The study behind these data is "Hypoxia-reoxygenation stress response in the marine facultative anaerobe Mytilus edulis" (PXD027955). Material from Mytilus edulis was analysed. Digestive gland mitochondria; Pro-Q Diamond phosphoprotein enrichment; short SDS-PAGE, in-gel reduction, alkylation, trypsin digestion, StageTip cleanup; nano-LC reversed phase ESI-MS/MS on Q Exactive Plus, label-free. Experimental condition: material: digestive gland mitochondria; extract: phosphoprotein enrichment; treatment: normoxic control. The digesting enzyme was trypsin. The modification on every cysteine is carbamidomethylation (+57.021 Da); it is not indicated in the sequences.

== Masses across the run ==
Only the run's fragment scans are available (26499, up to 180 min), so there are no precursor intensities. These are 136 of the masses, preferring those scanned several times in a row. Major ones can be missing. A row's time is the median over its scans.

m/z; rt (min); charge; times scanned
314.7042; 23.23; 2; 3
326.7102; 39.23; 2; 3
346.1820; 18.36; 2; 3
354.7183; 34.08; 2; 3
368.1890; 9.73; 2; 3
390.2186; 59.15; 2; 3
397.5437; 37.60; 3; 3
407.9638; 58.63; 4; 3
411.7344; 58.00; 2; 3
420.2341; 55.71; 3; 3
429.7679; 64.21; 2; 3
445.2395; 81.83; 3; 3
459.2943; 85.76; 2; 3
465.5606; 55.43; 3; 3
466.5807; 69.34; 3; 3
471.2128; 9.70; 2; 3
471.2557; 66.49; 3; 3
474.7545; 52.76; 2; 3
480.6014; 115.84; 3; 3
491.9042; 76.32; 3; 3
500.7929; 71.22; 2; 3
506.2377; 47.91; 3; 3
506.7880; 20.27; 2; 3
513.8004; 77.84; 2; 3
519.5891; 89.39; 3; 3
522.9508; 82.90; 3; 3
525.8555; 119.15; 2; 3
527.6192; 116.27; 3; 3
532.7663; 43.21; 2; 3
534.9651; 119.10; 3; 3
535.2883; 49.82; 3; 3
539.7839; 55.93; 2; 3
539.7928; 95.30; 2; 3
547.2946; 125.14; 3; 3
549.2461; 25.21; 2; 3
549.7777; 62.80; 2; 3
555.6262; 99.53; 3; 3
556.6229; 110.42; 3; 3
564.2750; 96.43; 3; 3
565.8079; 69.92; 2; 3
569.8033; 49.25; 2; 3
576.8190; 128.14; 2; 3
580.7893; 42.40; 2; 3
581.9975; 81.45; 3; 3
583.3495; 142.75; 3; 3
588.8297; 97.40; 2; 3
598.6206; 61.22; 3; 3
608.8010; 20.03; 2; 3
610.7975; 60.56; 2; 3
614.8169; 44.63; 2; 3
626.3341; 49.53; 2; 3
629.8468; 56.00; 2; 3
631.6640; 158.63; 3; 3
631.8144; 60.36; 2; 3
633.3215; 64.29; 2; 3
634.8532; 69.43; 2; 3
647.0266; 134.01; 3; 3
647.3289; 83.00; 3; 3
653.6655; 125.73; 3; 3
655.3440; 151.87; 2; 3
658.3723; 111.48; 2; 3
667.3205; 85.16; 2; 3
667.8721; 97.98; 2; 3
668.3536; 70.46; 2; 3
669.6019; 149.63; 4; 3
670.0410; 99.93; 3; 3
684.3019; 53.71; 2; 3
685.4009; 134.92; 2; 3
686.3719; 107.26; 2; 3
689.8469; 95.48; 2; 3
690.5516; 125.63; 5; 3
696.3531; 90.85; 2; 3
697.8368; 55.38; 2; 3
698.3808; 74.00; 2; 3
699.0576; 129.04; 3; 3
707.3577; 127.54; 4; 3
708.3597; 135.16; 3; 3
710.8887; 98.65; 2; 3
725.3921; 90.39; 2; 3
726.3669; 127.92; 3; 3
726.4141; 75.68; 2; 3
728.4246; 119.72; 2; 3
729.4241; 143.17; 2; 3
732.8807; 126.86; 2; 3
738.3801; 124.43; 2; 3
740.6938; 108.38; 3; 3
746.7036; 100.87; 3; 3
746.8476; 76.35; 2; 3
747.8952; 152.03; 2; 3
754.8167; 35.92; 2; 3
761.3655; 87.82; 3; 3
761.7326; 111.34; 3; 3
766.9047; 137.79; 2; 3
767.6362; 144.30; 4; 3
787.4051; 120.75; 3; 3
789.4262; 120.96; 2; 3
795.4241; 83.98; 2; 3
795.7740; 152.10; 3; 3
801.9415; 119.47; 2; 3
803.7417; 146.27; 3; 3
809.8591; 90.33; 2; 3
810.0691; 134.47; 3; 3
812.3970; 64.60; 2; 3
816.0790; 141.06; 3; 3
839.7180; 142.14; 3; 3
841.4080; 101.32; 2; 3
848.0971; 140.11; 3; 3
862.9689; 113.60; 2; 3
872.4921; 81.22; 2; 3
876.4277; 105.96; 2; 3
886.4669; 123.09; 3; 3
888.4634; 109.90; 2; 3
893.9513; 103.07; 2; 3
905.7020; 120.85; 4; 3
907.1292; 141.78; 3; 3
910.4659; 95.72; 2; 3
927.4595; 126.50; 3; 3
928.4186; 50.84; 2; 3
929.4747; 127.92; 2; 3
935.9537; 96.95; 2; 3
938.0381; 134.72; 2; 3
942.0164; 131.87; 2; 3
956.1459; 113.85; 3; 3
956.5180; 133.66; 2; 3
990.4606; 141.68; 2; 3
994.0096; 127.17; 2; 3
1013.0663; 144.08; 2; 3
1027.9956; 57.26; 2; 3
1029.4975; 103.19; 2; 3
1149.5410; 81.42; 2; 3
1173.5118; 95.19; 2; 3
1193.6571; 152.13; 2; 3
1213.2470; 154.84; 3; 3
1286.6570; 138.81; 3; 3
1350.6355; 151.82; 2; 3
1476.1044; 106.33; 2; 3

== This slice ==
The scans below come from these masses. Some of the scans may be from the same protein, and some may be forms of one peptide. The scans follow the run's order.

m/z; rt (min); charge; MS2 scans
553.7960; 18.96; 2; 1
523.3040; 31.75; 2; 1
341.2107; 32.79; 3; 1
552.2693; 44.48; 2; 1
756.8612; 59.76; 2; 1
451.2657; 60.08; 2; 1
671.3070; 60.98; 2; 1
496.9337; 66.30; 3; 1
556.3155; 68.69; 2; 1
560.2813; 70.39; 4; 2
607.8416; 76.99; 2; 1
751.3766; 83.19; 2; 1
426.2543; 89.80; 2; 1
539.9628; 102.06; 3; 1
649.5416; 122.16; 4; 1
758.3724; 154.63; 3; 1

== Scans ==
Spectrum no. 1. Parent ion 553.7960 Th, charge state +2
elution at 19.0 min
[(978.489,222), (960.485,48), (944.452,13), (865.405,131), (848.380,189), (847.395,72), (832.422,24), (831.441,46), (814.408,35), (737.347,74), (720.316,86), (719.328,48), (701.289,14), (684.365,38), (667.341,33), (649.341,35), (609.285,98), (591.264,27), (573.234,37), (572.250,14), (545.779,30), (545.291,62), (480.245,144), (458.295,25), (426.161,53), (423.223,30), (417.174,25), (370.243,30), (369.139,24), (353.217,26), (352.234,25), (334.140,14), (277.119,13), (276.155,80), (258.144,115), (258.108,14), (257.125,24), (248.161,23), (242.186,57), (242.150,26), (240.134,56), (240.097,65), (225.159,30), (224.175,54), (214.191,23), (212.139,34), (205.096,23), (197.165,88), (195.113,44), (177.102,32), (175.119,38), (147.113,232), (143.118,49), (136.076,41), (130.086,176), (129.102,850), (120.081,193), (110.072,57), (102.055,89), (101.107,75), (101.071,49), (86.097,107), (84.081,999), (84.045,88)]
Leading candidate: KLQQEGFEK (prob. 99%)
From: Glucosidase 2 subunit beta (MEDL_37522, A0A8S3SXE6)
Peaks accounted for: y1+ (147.113), y2+ (276.155), y3+ (423.223), y4+ (480.245), y5+ (609.285), y6+ (737.347), y7+ (865.405), y8+ (978.489), b2+ (242.186), b3+ (370.243), b6+ (684.365), b7+ (831.441), b8+ (960.485), y1-H2O+ (129.102), y1-NH3+ (130.086), y2-H2O+ (258.144), y6-NH3+ (720.316), y7-H2O+ (847.395), y7-NH3+ (848.380), b2-H2O+ (224.175), b2-NH3+ (225.159), b3-H2O+ (352.234), b3-NH3+ (353.217), b6-NH3+ (667.341), b7-NH3+ (814.408), a1+ (101.107), a2+ (214.191), internal GF-CO (177.102), internal GF (205.096), internal QE-H2O (240.097), internal LQ (242.150), internal QQ (257.125), internal QE (258.108), internal FE (277.119), internal EGF (334.140), imm E-H2O (84.045), imm K-NH3 (84.081), imm L/I (86.097), imm Q (101.071), imm E (102.055), imm F (120.081)

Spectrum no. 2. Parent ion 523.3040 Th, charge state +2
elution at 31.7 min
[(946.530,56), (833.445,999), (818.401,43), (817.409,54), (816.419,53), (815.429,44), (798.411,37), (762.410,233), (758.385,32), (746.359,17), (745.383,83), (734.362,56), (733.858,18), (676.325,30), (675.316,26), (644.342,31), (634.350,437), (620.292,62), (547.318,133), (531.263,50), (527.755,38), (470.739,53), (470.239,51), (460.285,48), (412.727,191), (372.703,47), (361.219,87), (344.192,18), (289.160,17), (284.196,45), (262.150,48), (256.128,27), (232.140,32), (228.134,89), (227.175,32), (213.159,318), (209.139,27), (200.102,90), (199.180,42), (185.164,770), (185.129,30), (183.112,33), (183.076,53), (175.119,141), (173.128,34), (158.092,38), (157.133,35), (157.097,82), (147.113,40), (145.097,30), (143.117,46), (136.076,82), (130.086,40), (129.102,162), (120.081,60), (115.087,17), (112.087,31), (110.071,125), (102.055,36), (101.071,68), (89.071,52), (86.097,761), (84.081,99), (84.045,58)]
Leading candidate: VIAQSSVVSR (prob. 99%)
From: Carboxylic ester hydrolase (MEDL_38489, A0A8S3SUS3)
Peaks accounted for: y1+ (175.119), y2+ (262.150), y3+ (361.219), y4+ (460.285), y5+ (547.318), y6+ (634.350), y7+ (762.410), y8+ (833.445), y9+ (946.530), b2+ (213.159), b3+ (284.196), y1-NH3+ (158.092), y3-NH3+ (344.192), y7-NH3+ (745.383), y7-H2O++ (372.703), y8-H2O+ (815.429), y8-NH3+ (816.419), a2+ (185.164), internal IA-CO (157.133), internal IA (185.129), internal AQ (200.102), imm Q-NH3 (84.045), imm L/I (86.097), imm Q (101.071), imm R-NH3 (112.087)

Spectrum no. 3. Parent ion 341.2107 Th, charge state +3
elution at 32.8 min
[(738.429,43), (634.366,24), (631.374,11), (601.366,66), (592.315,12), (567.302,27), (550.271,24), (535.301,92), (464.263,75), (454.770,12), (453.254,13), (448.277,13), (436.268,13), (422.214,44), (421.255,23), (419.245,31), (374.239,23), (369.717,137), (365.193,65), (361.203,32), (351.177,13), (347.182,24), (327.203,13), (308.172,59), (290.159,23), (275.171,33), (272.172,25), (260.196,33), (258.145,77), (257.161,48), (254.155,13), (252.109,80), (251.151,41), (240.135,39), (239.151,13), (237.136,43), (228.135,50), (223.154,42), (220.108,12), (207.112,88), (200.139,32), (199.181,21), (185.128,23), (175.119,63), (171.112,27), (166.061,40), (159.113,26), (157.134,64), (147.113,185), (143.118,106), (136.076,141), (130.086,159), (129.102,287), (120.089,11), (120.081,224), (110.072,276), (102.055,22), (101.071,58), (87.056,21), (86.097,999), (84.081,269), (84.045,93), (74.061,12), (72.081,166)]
Leading candidate: LAVHNLVQK (prob. 99%)
From: VMP1 (MEDL_10030, A0A8S3QK27)
Peaks accounted for: y1+ (147.113), y1++ (74.061), y2+ (275.171), y3+ (374.239), y5+ (601.366), y6+ (738.429), y6++ (369.717), y7++ (419.245), y8++ (454.770), b2+ (185.128), b4+ (421.255), b5+ (535.301), y1-H2O+ (129.102), y1-NH3+ (130.086), y2-H2O+ (257.161), y2-NH3+ (258.145), y6-NH3++ (361.203), a2+ (157.134), internal AV-CO (143.118), internal AV (171.112), internal NL-CO (200.139), internal NL (228.135), internal VH (237.136), internal HN (252.109), internal AVH (308.172), internal NLV (327.203), internal VHN (351.177), internal HNL (365.193), internal AVHN (422.214), internal VHNL (464.263), imm V (72.081), imm Q-NH3 (84.045), imm K-NH3 (84.081), imm L/I (86.097), imm N (87.056), imm Q (101.071), imm H (110.072)

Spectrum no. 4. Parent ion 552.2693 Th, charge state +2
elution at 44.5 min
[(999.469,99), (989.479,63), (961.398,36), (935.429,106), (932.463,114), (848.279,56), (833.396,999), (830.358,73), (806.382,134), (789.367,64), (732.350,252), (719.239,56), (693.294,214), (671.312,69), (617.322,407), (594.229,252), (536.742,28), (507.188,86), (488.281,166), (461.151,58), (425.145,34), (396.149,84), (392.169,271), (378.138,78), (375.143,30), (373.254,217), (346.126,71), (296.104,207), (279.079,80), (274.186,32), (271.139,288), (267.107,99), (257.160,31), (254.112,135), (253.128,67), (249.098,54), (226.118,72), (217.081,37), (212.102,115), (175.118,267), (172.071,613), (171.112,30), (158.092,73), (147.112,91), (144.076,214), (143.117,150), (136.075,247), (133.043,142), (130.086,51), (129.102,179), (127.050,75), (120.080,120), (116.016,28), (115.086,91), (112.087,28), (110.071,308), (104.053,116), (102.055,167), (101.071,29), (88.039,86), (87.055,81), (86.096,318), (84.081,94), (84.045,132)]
Leading candidate: NGVTDEDVVR (prob. 99%)
From: VMP1 (MEDL_10030, A0A8S3QK27)
Peaks accounted for: y1+ (175.118), y2+ (274.186), y3+ (373.254), y4+ (488.281), y5+ (617.322), y6+ (732.350), y7+ (833.396), y8+ (932.463), y9+ (989.479), b2+ (172.071), b3+ (271.139), y1-NH3+ (158.092), y2-NH3+ (257.160), b3-H2O+ (253.128), b3-NH3+ (254.112), a1+ (87.055), a2+ (144.076), internal TD (217.081), internal TDED (461.151), imm E-H2O (84.045), imm D (88.039), imm E (102.055), imm R-NH3 (112.087)

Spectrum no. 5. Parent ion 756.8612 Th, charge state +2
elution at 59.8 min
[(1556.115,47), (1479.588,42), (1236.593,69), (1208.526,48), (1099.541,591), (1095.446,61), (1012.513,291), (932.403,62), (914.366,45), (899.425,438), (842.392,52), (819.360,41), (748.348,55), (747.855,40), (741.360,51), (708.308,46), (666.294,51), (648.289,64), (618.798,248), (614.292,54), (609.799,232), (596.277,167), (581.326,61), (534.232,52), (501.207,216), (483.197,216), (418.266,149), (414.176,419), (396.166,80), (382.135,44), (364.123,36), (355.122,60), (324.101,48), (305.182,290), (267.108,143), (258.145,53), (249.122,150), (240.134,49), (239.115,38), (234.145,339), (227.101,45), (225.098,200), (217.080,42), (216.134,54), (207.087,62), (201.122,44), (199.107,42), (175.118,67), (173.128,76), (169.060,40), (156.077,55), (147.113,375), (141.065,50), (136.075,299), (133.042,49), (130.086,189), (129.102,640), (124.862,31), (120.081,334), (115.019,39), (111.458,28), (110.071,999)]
Leading candidate: FEHSIGTCYLASK (prob. 99%)
From: SAMHD1 (MEDL_7846, A0A8S3QB90)
Peaks accounted for: y1+ (147.113), y2+ (234.145), y3+ (305.182), y4+ (418.266), y5+ (581.326), y6+ (741.360), y8+ (899.425), y9+ (1012.513), y10+ (1099.541), y11+ (1236.593), y11++ (618.798), b3+ (414.176), b4+ (501.207), b5+ (614.292), b8+ (932.403), b9+ (1095.446), b10+ (1208.526), y1-H2O+ (129.102), y1-NH3+ (130.086), y2-H2O+ (216.134), y11-H2O++ (609.799), b3-H2O+ (396.166), b4-H2O+ (483.197), b5-H2O+ (596.277), b8-H2O+ (914.366), a2+ (249.122), precursor-H2O++ (747.855), precursor-NH3++ (748.348), internal SI-CO (173.128), internal SI (201.122), internal HS-H2O (207.087), internal HS (225.098), internal EH-CO (239.115), internal SIG-H2O (240.134), internal SIG (258.145), internal EH (267.108), internal CY (324.101), imm H (110.071), imm F (120.081), imm C(cam) (133.042), imm Y (136.075)

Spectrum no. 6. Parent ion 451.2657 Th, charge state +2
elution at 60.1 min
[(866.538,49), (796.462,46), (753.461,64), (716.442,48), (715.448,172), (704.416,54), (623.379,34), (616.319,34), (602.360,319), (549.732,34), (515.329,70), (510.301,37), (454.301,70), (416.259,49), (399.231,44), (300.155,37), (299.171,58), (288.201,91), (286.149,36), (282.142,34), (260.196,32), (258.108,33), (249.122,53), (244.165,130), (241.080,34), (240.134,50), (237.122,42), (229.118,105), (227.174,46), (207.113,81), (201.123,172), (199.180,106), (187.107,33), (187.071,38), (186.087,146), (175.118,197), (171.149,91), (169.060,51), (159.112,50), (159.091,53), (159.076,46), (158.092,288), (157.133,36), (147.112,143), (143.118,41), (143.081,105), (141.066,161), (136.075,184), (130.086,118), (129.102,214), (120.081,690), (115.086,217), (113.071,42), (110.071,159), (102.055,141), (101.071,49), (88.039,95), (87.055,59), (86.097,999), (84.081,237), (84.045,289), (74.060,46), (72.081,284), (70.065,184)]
Leading candidate: NALSVLQR picked at isotope +1 (prob. 99%)
From: Exocyst complex component 2 (MEDL_49799, A0A8S3U1K5)
Peaks accounted for: y1+ (175.118), y3+ (416.259), y4+ (515.329), y5+ (602.360), y6+ (715.448), b2+ (186.087), b3+ (299.171), y2-NH3+ (286.149), y3-NH3+ (399.231), b2-NH3+ (169.060), b3-NH3+ (282.142), a1+ (87.055), a2+ (158.092), imm V (72.081), imm Q-NH3 (84.045), imm L/I (86.097), imm Q (101.071)

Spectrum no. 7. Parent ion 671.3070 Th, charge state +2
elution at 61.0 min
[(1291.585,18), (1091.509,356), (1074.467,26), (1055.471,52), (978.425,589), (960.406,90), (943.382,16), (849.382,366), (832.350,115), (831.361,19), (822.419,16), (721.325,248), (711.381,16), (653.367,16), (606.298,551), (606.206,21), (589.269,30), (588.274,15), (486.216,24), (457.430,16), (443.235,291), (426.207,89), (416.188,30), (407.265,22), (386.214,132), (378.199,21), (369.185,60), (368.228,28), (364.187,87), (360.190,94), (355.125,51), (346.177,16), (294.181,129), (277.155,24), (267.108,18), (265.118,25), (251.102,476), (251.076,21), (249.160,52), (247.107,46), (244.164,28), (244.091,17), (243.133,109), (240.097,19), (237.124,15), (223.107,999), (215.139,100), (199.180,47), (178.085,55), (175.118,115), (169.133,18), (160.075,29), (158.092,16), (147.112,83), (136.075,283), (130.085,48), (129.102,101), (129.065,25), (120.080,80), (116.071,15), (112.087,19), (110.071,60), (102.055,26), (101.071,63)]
Leading candidate: SYLEQDYGPNR (prob. 99%)
From: Glucosidase 2 subunit beta (MEDL_37522, A0A8S3SXE6)
Peaks accounted for: y1+ (175.118), y3+ (386.214), y4+ (443.235), y5+ (606.298), y6+ (721.325), y7+ (849.382), y8+ (978.425), y9+ (1091.509), b2+ (251.102), b3+ (364.187), y1-NH3+ (158.092), y3-NH3+ (369.185), y4-NH3+ (426.207), y5-NH3+ (589.269), y7-NH3+ (832.350), y7-H2O++ (416.188), y8-H2O+ (960.406), b3-H2O+ (346.177), a2+ (223.107), internal LE-CO (215.139), internal LE (243.133), internal QD (244.091), internal YL-CO (249.160), internal YL (277.155), internal LEQD (486.216), imm Q (101.071), imm E (102.055), imm R-NH3 (112.087), imm Y (136.075)

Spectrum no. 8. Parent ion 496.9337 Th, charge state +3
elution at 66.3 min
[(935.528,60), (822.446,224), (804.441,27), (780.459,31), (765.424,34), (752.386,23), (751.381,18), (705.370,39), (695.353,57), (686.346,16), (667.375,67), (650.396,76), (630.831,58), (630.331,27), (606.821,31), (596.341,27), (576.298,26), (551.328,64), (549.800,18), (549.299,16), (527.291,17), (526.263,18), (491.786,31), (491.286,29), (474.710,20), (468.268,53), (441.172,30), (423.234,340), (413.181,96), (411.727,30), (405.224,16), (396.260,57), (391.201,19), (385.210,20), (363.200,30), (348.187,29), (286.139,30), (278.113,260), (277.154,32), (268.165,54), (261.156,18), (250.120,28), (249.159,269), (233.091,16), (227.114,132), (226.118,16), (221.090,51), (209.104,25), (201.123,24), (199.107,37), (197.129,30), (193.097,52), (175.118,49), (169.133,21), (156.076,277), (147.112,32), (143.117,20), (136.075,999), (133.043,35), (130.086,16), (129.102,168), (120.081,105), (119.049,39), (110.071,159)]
Leading candidate: IYGGYIGDVKPVAH (prob. 99%)
From: THD domain-containing protein (MEDL_58070, A0A8S3UIX5)
Peaks accounted for: y1+ (156.076), y2+ (227.114), y4+ (423.234), y5+ (551.328), y6+ (650.396), y7+ (765.424), y8+ (822.446), y8++ (411.727), y9+ (935.528), y9++ (468.268), y10++ (549.800), y12++ (606.821), b2+ (277.154), b4+ (391.201), y2-H2O+ (209.104), y4-H2O+ (405.224), y8-H2O+ (804.441), a2+ (249.159), a4+ (363.200), internal PV-CO (169.133), internal YG-CO (193.097), internal PV (197.129), internal YG (221.090), internal PVA (268.165), internal YGG (278.113), internal IGD (286.139), internal IGDV (385.210), internal KPVA (396.260), internal YGGY (441.172), imm H (110.071), imm Y (136.075)

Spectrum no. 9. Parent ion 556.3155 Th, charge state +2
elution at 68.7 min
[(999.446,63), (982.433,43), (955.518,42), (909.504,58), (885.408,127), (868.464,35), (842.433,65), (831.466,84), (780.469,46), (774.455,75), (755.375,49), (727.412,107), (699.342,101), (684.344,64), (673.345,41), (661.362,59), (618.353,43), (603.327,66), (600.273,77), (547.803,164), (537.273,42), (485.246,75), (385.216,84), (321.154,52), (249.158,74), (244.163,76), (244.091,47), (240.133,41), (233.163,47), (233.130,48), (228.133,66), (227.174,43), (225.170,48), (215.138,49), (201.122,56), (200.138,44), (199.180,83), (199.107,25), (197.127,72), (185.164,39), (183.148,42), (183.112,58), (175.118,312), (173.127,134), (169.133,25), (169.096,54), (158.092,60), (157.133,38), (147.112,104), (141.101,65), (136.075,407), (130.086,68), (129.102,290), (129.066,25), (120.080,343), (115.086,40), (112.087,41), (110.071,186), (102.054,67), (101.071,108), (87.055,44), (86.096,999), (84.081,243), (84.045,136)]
Leading candidate: RIDYILYR (prob. 99%)
From: sphingomyelin phosphodiesterase (MEDL_14402, A0A8S3R3K6)
Peaks accounted for: y1+ (175.118), y5+ (727.412), y6+ (842.433), y7+ (955.518), b3+ (385.216), b5+ (661.362), b6+ (774.455), y1-NH3+ (158.092), y2-NH3+ (321.154), precursor-NH3++ (547.803), imm L/I (86.096), imm R-NH3 (112.087), imm Y (136.075)

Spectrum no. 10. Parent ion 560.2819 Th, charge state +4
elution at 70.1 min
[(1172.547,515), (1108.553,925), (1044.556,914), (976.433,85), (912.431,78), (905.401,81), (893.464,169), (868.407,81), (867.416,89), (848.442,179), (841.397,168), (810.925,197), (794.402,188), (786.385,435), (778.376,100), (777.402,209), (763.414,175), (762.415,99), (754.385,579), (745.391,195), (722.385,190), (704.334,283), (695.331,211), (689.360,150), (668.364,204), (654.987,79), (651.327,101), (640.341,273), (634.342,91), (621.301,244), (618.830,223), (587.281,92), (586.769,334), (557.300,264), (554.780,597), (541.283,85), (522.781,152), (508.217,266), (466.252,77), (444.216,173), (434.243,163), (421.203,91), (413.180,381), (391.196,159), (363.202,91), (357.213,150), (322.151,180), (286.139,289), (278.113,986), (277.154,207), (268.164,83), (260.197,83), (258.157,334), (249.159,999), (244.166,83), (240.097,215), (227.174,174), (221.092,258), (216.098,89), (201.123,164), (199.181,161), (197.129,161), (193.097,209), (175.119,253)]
Compared with scan 8, this peptide measures about 749.32 Da heavier. Shared peaks include scan 8's b2+ and b4+. Shifted by that mass, divided by the ion's charge: that scan's y1+ to 905.401 (y7+ here), y2+ to 976.433 (y8+ here), y4+ to 1172.547 (y10+ here), y8++ to 786.385 (y14++ here).
Leading candidate: IYGGYIGDVKPVAHM(+15.99)IGEM(+15.99)R (prob. 99%)
From: THD domain-containing protein (MEDL_58070, A0A8S3UIX5)
Peaks accounted for: y1+ (175.119), y2+ (322.151), y4+ (508.217), y5+ (621.301), y7+ (905.401), y8+ (976.433), y10+ (1172.547), y14++ (786.385), b2+ (277.154), b4+ (391.196), y2-CH4SO+ (258.157), y4-CH4SO+ (444.216), y5-CH4SO+ (557.300), y6-CH4SO+ (704.334), y7-CH4SO+ (841.397), y8-CH4SO+ (912.431), y10-CH4SO+ (1108.553), y14-CH4SO++ (754.385), a2+ (249.159), a4+ (363.202), internal PVA (268.164), internal YGG (278.113), internal IGD (286.139)

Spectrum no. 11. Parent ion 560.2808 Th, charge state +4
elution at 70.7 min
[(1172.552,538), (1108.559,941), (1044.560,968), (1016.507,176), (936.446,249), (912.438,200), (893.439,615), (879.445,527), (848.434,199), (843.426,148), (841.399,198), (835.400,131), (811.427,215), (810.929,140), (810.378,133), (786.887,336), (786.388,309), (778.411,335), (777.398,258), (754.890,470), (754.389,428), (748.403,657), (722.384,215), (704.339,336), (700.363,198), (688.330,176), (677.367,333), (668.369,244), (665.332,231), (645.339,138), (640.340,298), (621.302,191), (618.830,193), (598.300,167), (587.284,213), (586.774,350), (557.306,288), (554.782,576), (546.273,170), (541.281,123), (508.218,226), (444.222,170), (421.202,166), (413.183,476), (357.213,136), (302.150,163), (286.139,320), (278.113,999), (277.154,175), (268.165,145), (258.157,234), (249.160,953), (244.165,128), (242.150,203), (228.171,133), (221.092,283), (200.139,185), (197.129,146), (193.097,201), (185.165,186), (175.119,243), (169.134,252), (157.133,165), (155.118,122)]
The same precursor as scan 10. Shared peaks include that scan's b2+, y1+, y4+, y5+, y10+ and y14++.
Leading candidate: IYGGYIGDVKPVAHM(+15.99)IGEM(+15.99)R (prob. 90%)
From: THD domain-containing protein (MEDL_58070, A0A8S3UIX5)
Peaks accounted for: y1+ (175.119), y4+ (508.218), y5+ (621.302), y10+ (1172.552), y12++ (700.363), y14++ (786.388), b2+ (277.154), y2-CH4SO+ (258.157), y4-CH4SO+ (444.222), y5-CH4SO+ (557.306), y5-H2O++ (302.150), y6-CH4SO+ (704.339), y7-CH4SO+ (841.399), y8-CH4SO+ (912.438), y10-CH4SO+ (1108.559), y14-CH4SO++ (754.389), a2+ (249.160), y14-CH4SO++ 13C (754.890), y14++ 13C (786.887)

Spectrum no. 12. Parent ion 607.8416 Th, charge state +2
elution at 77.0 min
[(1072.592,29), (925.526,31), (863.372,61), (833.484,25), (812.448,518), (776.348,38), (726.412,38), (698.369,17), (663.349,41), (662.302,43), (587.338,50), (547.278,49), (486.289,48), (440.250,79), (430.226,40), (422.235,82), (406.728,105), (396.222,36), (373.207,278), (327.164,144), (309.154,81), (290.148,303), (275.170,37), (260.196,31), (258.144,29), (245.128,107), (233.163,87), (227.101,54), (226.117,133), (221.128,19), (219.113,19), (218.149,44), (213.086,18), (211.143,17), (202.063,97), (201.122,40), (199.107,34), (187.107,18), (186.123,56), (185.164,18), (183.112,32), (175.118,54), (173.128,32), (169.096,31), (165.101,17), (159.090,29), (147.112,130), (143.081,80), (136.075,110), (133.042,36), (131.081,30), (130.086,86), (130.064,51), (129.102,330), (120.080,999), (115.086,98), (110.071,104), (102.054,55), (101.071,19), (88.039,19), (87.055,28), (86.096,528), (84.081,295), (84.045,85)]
Leading candidate: AAFLPQTLPEK (prob. 99%)
From: Exocyst complex component 2 (MEDL_49799, A0A8S3U1K5)
Peaks accounted for: y1+ (147.112), y3+ (373.207), y4+ (486.289), y5+ (587.338), y7+ (812.448), y7++ (406.728), y8+ (925.526), y9+ (1072.592), b2+ (143.081), b3+ (290.148), y1-H2O+ (129.102), y1-NH3+ (130.086), y2-H2O+ (258.144), y6-NH3+ (698.369), a2+ (115.086), internal PE-CO (199.107), internal LP (211.143), internal AF (219.113), internal PQ (226.117), internal PE (227.101), internal PQT-H2O (309.154), internal PQT (327.164), internal LPQT (440.250), imm E-H2O (84.045), imm K-NH3 (84.081), imm L/I (86.096), imm Q (101.071), imm E (102.054), imm F (120.080)

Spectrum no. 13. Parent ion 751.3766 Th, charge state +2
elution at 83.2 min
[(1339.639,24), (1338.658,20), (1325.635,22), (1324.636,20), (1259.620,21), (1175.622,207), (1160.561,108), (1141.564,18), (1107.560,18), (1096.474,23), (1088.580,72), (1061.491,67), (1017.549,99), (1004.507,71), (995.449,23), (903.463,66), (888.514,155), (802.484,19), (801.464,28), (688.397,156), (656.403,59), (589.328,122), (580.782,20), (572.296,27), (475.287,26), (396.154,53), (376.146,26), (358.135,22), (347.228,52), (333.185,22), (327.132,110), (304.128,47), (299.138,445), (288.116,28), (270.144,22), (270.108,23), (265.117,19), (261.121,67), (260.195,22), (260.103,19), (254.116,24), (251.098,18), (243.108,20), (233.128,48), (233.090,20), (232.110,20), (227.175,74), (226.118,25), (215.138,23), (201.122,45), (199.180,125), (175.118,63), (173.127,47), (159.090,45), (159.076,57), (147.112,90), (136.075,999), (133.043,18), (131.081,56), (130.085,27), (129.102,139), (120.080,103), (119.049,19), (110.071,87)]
Leading candidate: YYSAESIVNQSLK (prob. 99%)
From: Carboxylic ester hydrolase (MEDL_38489, A0A8S3SUS3)
Peaks accounted for: y1+ (147.112), y2+ (260.195), y3+ (347.228), y4+ (475.287), y5+ (589.328), y6+ (688.397), y8+ (888.514), y9+ (1017.549), y10+ (1088.580), y11+ (1175.622), b2+ (327.132), y1-H2O+ (129.102), y1-NH3+ (130.085), y5-NH3+ (572.296), b3-H2O+ (396.154), a2+ (299.138), internal SA-CO (131.081), internal SA (159.076), internal SI-CO (173.127), internal SI (201.122), internal NQ (243.108), internal SAE-H2O (270.108), internal SAE (288.116), imm Y (136.075)

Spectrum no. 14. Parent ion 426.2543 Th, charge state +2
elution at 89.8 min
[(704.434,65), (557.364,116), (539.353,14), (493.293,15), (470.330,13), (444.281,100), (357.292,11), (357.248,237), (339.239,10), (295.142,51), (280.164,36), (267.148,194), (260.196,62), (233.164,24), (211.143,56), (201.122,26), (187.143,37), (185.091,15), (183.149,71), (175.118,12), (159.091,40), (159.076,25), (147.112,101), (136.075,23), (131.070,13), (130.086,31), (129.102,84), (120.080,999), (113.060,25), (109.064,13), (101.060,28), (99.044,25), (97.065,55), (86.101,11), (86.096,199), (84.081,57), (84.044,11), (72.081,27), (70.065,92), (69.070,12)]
Leading candidate: FFLSPLK (prob. 99%)
From: Chloride channel CLIC-like protein 1 (MEDL_60750, A0A8S3UUC5)
Peaks accounted for: y1+ (147.112), y2+ (260.196), y3+ (357.248), y4+ (444.281), y5+ (557.364), y6+ (704.434), b2+ (295.142), y1-H2O+ (129.102), y1-NH3+ (130.086), y3-H2O+ (339.239), y5-H2O+ (539.353), a2+ (267.148), internal PL-CO (183.149), internal SP (185.091), internal LS (201.122), internal PL (211.143), imm P (70.065), imm K-NH3 (84.081), imm L/I (86.096), imm F (120.080)

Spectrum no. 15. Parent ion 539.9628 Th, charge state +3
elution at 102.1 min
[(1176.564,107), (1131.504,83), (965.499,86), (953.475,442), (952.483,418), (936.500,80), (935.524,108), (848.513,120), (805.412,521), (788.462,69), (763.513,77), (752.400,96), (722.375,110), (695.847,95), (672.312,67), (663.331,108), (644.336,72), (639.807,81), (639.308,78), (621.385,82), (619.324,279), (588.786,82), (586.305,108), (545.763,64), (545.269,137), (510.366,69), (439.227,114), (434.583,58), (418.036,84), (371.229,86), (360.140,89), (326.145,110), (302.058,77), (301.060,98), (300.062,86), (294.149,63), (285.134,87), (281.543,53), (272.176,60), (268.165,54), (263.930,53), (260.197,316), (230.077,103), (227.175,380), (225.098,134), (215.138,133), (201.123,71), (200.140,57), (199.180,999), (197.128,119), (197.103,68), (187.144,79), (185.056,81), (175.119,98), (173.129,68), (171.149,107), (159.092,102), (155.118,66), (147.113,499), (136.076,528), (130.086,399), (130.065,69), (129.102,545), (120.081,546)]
Leading candidate: LLLTSHFWTEEIK picked at isotope +1 (prob. 99%)
From: Letm1 RBD domain-containing protein (MEDL_48394, A0A8S3TZA9)
Peaks accounted for: y1+ (147.113), y2+ (260.197), y5+ (619.324), y6+ (805.412), y7+ (952.483), y8++ (545.269), y9+ (1176.564), y9++ (588.786), y10++ (639.308), y11++ (695.847), y12++ (752.400), b2+ (227.175), y1-H2O+ (129.102), y1-NH3+ (130.086), y3-H2O+ (371.229), a2+ (199.180), internal LT-CO (187.144), internal SH-CO (197.103), internal LT-H2O (197.128), internal LT (215.138), internal SH (225.098), internal HF (285.134), internal TSH (326.145), internal TEE (360.140), internal LTSH (439.227), imm F (120.081), imm W (159.092), y10++ 13C (639.807)

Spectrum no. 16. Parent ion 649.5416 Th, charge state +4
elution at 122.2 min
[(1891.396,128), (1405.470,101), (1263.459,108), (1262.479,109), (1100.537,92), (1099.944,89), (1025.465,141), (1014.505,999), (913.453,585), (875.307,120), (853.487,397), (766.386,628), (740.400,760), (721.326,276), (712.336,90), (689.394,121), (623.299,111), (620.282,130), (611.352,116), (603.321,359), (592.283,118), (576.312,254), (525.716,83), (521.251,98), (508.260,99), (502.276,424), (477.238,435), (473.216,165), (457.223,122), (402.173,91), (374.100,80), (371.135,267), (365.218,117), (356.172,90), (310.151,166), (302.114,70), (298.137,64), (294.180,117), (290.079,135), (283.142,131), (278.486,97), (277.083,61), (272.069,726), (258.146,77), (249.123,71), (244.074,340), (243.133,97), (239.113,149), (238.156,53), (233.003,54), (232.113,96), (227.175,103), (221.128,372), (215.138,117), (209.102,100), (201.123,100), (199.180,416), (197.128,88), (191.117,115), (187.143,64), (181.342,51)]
Leading candidate: ECVQDM(+15.99)EKEDWLTFYTHAFK picked at isotope +2 (prob. 85%); alternatively ECVQDMEKEDW(+15.99)LTFYTHAFK picked at isotope +2 (prob. 5%)
From: Chloride channel CLIC-like protein 1 (MEDL_60750, A0A8S3UUC5)
Peaks accounted for (top candidate): y2+ (294.180), y3+ (365.218), y4+ (502.276), y5+ (603.321), y6+ (766.386), y7+ (913.453), y8+ (1014.505), b2+ (290.079), b2-H2O+ (272.069), b3-H2O+ (371.135), internal LT-CO (187.143), internal LT-H2O (197.128), internal HA (209.102), internal LT (215.138), internal TF-CO (221.128), internal TH (239.113), internal TF (249.123), internal EK (258.146), internal M(+15.99)E (277.083), internal DW (302.114), internal THA (310.151), internal HAF (356.172), internal YTH (402.173), internal YTHA (473.216)

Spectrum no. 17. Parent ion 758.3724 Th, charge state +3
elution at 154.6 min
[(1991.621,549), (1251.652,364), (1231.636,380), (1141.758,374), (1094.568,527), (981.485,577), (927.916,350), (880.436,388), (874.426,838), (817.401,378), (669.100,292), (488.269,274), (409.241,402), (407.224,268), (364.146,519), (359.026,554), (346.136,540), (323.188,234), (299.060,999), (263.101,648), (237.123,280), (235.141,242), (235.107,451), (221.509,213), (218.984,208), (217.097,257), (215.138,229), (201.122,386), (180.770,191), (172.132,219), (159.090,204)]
Leading candidate: FDTYLSSDIHLTAGDEVYVK (prob. 90%)
From: THD domain-containing protein (MEDL_58070, A0A8S3UIX5)
Peaks accounted for: y3+ (409.241), y8+ (880.436), y9+ (981.485), y10+ (1094.568), y11+ (1231.636), y15++ (817.401), b2+ (263.101), b3+ (364.146), b3-H2O+ (346.136), a2+ (235.107)

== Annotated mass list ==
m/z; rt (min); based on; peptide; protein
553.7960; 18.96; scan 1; KLQQEGFEK; Glucosidase 2 subunit beta (A0A8S3SXE6)
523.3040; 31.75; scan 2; VIAQSSVVSR; Carboxylic ester hydrolase (A0A8S3SUS3)
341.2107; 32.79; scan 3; LAVHNLVQK; VMP1 (A0A8S3QK27)
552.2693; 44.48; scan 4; NGVTDEDVVR; VMP1 (A0A8S3QK27)
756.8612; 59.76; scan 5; FEHSIGTCYLASK; SAMHD1 (A0A8S3QB90)
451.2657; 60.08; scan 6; NALSVLQR picked at isotope +1; Exocyst complex component 2 (A0A8S3U1K5)
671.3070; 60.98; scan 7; SYLEQDYGPNR; Glucosidase 2 subunit beta (A0A8S3SXE6)
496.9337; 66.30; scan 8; IYGGYIGDVKPVAH; THD domain-containing protein (A0A8S3UIX5)
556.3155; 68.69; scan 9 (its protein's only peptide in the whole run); RIDYILYR; sphingomyelin phosphodiesterase (A0A8S3R3K6) (rests on one peptide)
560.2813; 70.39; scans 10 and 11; IYGGYIGDVKPVAHM(+15.99)IGEM(+15.99)R; THD domain-containing protein (A0A8S3UIX5)
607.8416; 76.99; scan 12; AAFLPQTLPEK; Exocyst complex component 2 (A0A8S3U1K5)
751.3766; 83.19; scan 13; YYSAESIVNQSLK; Carboxylic ester hydrolase (A0A8S3SUS3)
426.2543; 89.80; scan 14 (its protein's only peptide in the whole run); FFLSPLK; Chloride channel CLIC-like protein 1 (A0A8S3UUC5) (rests on one peptide)
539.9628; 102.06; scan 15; LLLTSHFWTEEIK picked at isotope +1; Letm1 RBD domain-containing protein (A0A8S3TZA9)
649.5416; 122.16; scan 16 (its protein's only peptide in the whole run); ECVQDM(+15.99)EKEDWLTFYTHAFK picked at isotope +2 (site uncertain); Chloride channel CLIC-like protein 1 (A0A8S3UUC5) (rests on one peptide)
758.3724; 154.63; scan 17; FDTYLSSDIHLTAGDEVYVK; THD domain-containing protein (A0A8S3UIX5)

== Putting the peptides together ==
- Scans 1 and 7: 2 peptides of Glucosidase 2 subunit beta (MEDL_37522, A0A8S3SXE6). These scans cover residues 115-123 and 403-413 of its 533 residues.
- Scans 2 and 13: 2 peptides of Carboxylic ester hydrolase (MEDL_38489, A0A8S3SUS3). These scans cover residues 220-229 and 388-400 of its 560 residues.
- Scans 3 and 4: 2 peptides of VMP1 (MEDL_10030, A0A8S3QK27). These scans cover residues 46-54 and 238-247 of its 503 residues.
- Scans 6 and 12: 2 peptides of Exocyst complex component 2 (MEDL_49799, A0A8S3U1K5). These scans cover residues 269-276 and 505-515 of its 919 residues.
- Scans 8, 10, 11 and 17: 3 peptides of THD domain-containing protein (MEDL_58070, A0A8S3UIX5). These scans cover residues 64-83 and 188-207 of its 227 residues.
- Scans 14 and 16: 2 peptides of Chloride channel CLIC-like protein 1 (MEDL_60750, A0A8S3UUC5). These scans cover residues 238-257 and 295-301 of its 456 residues.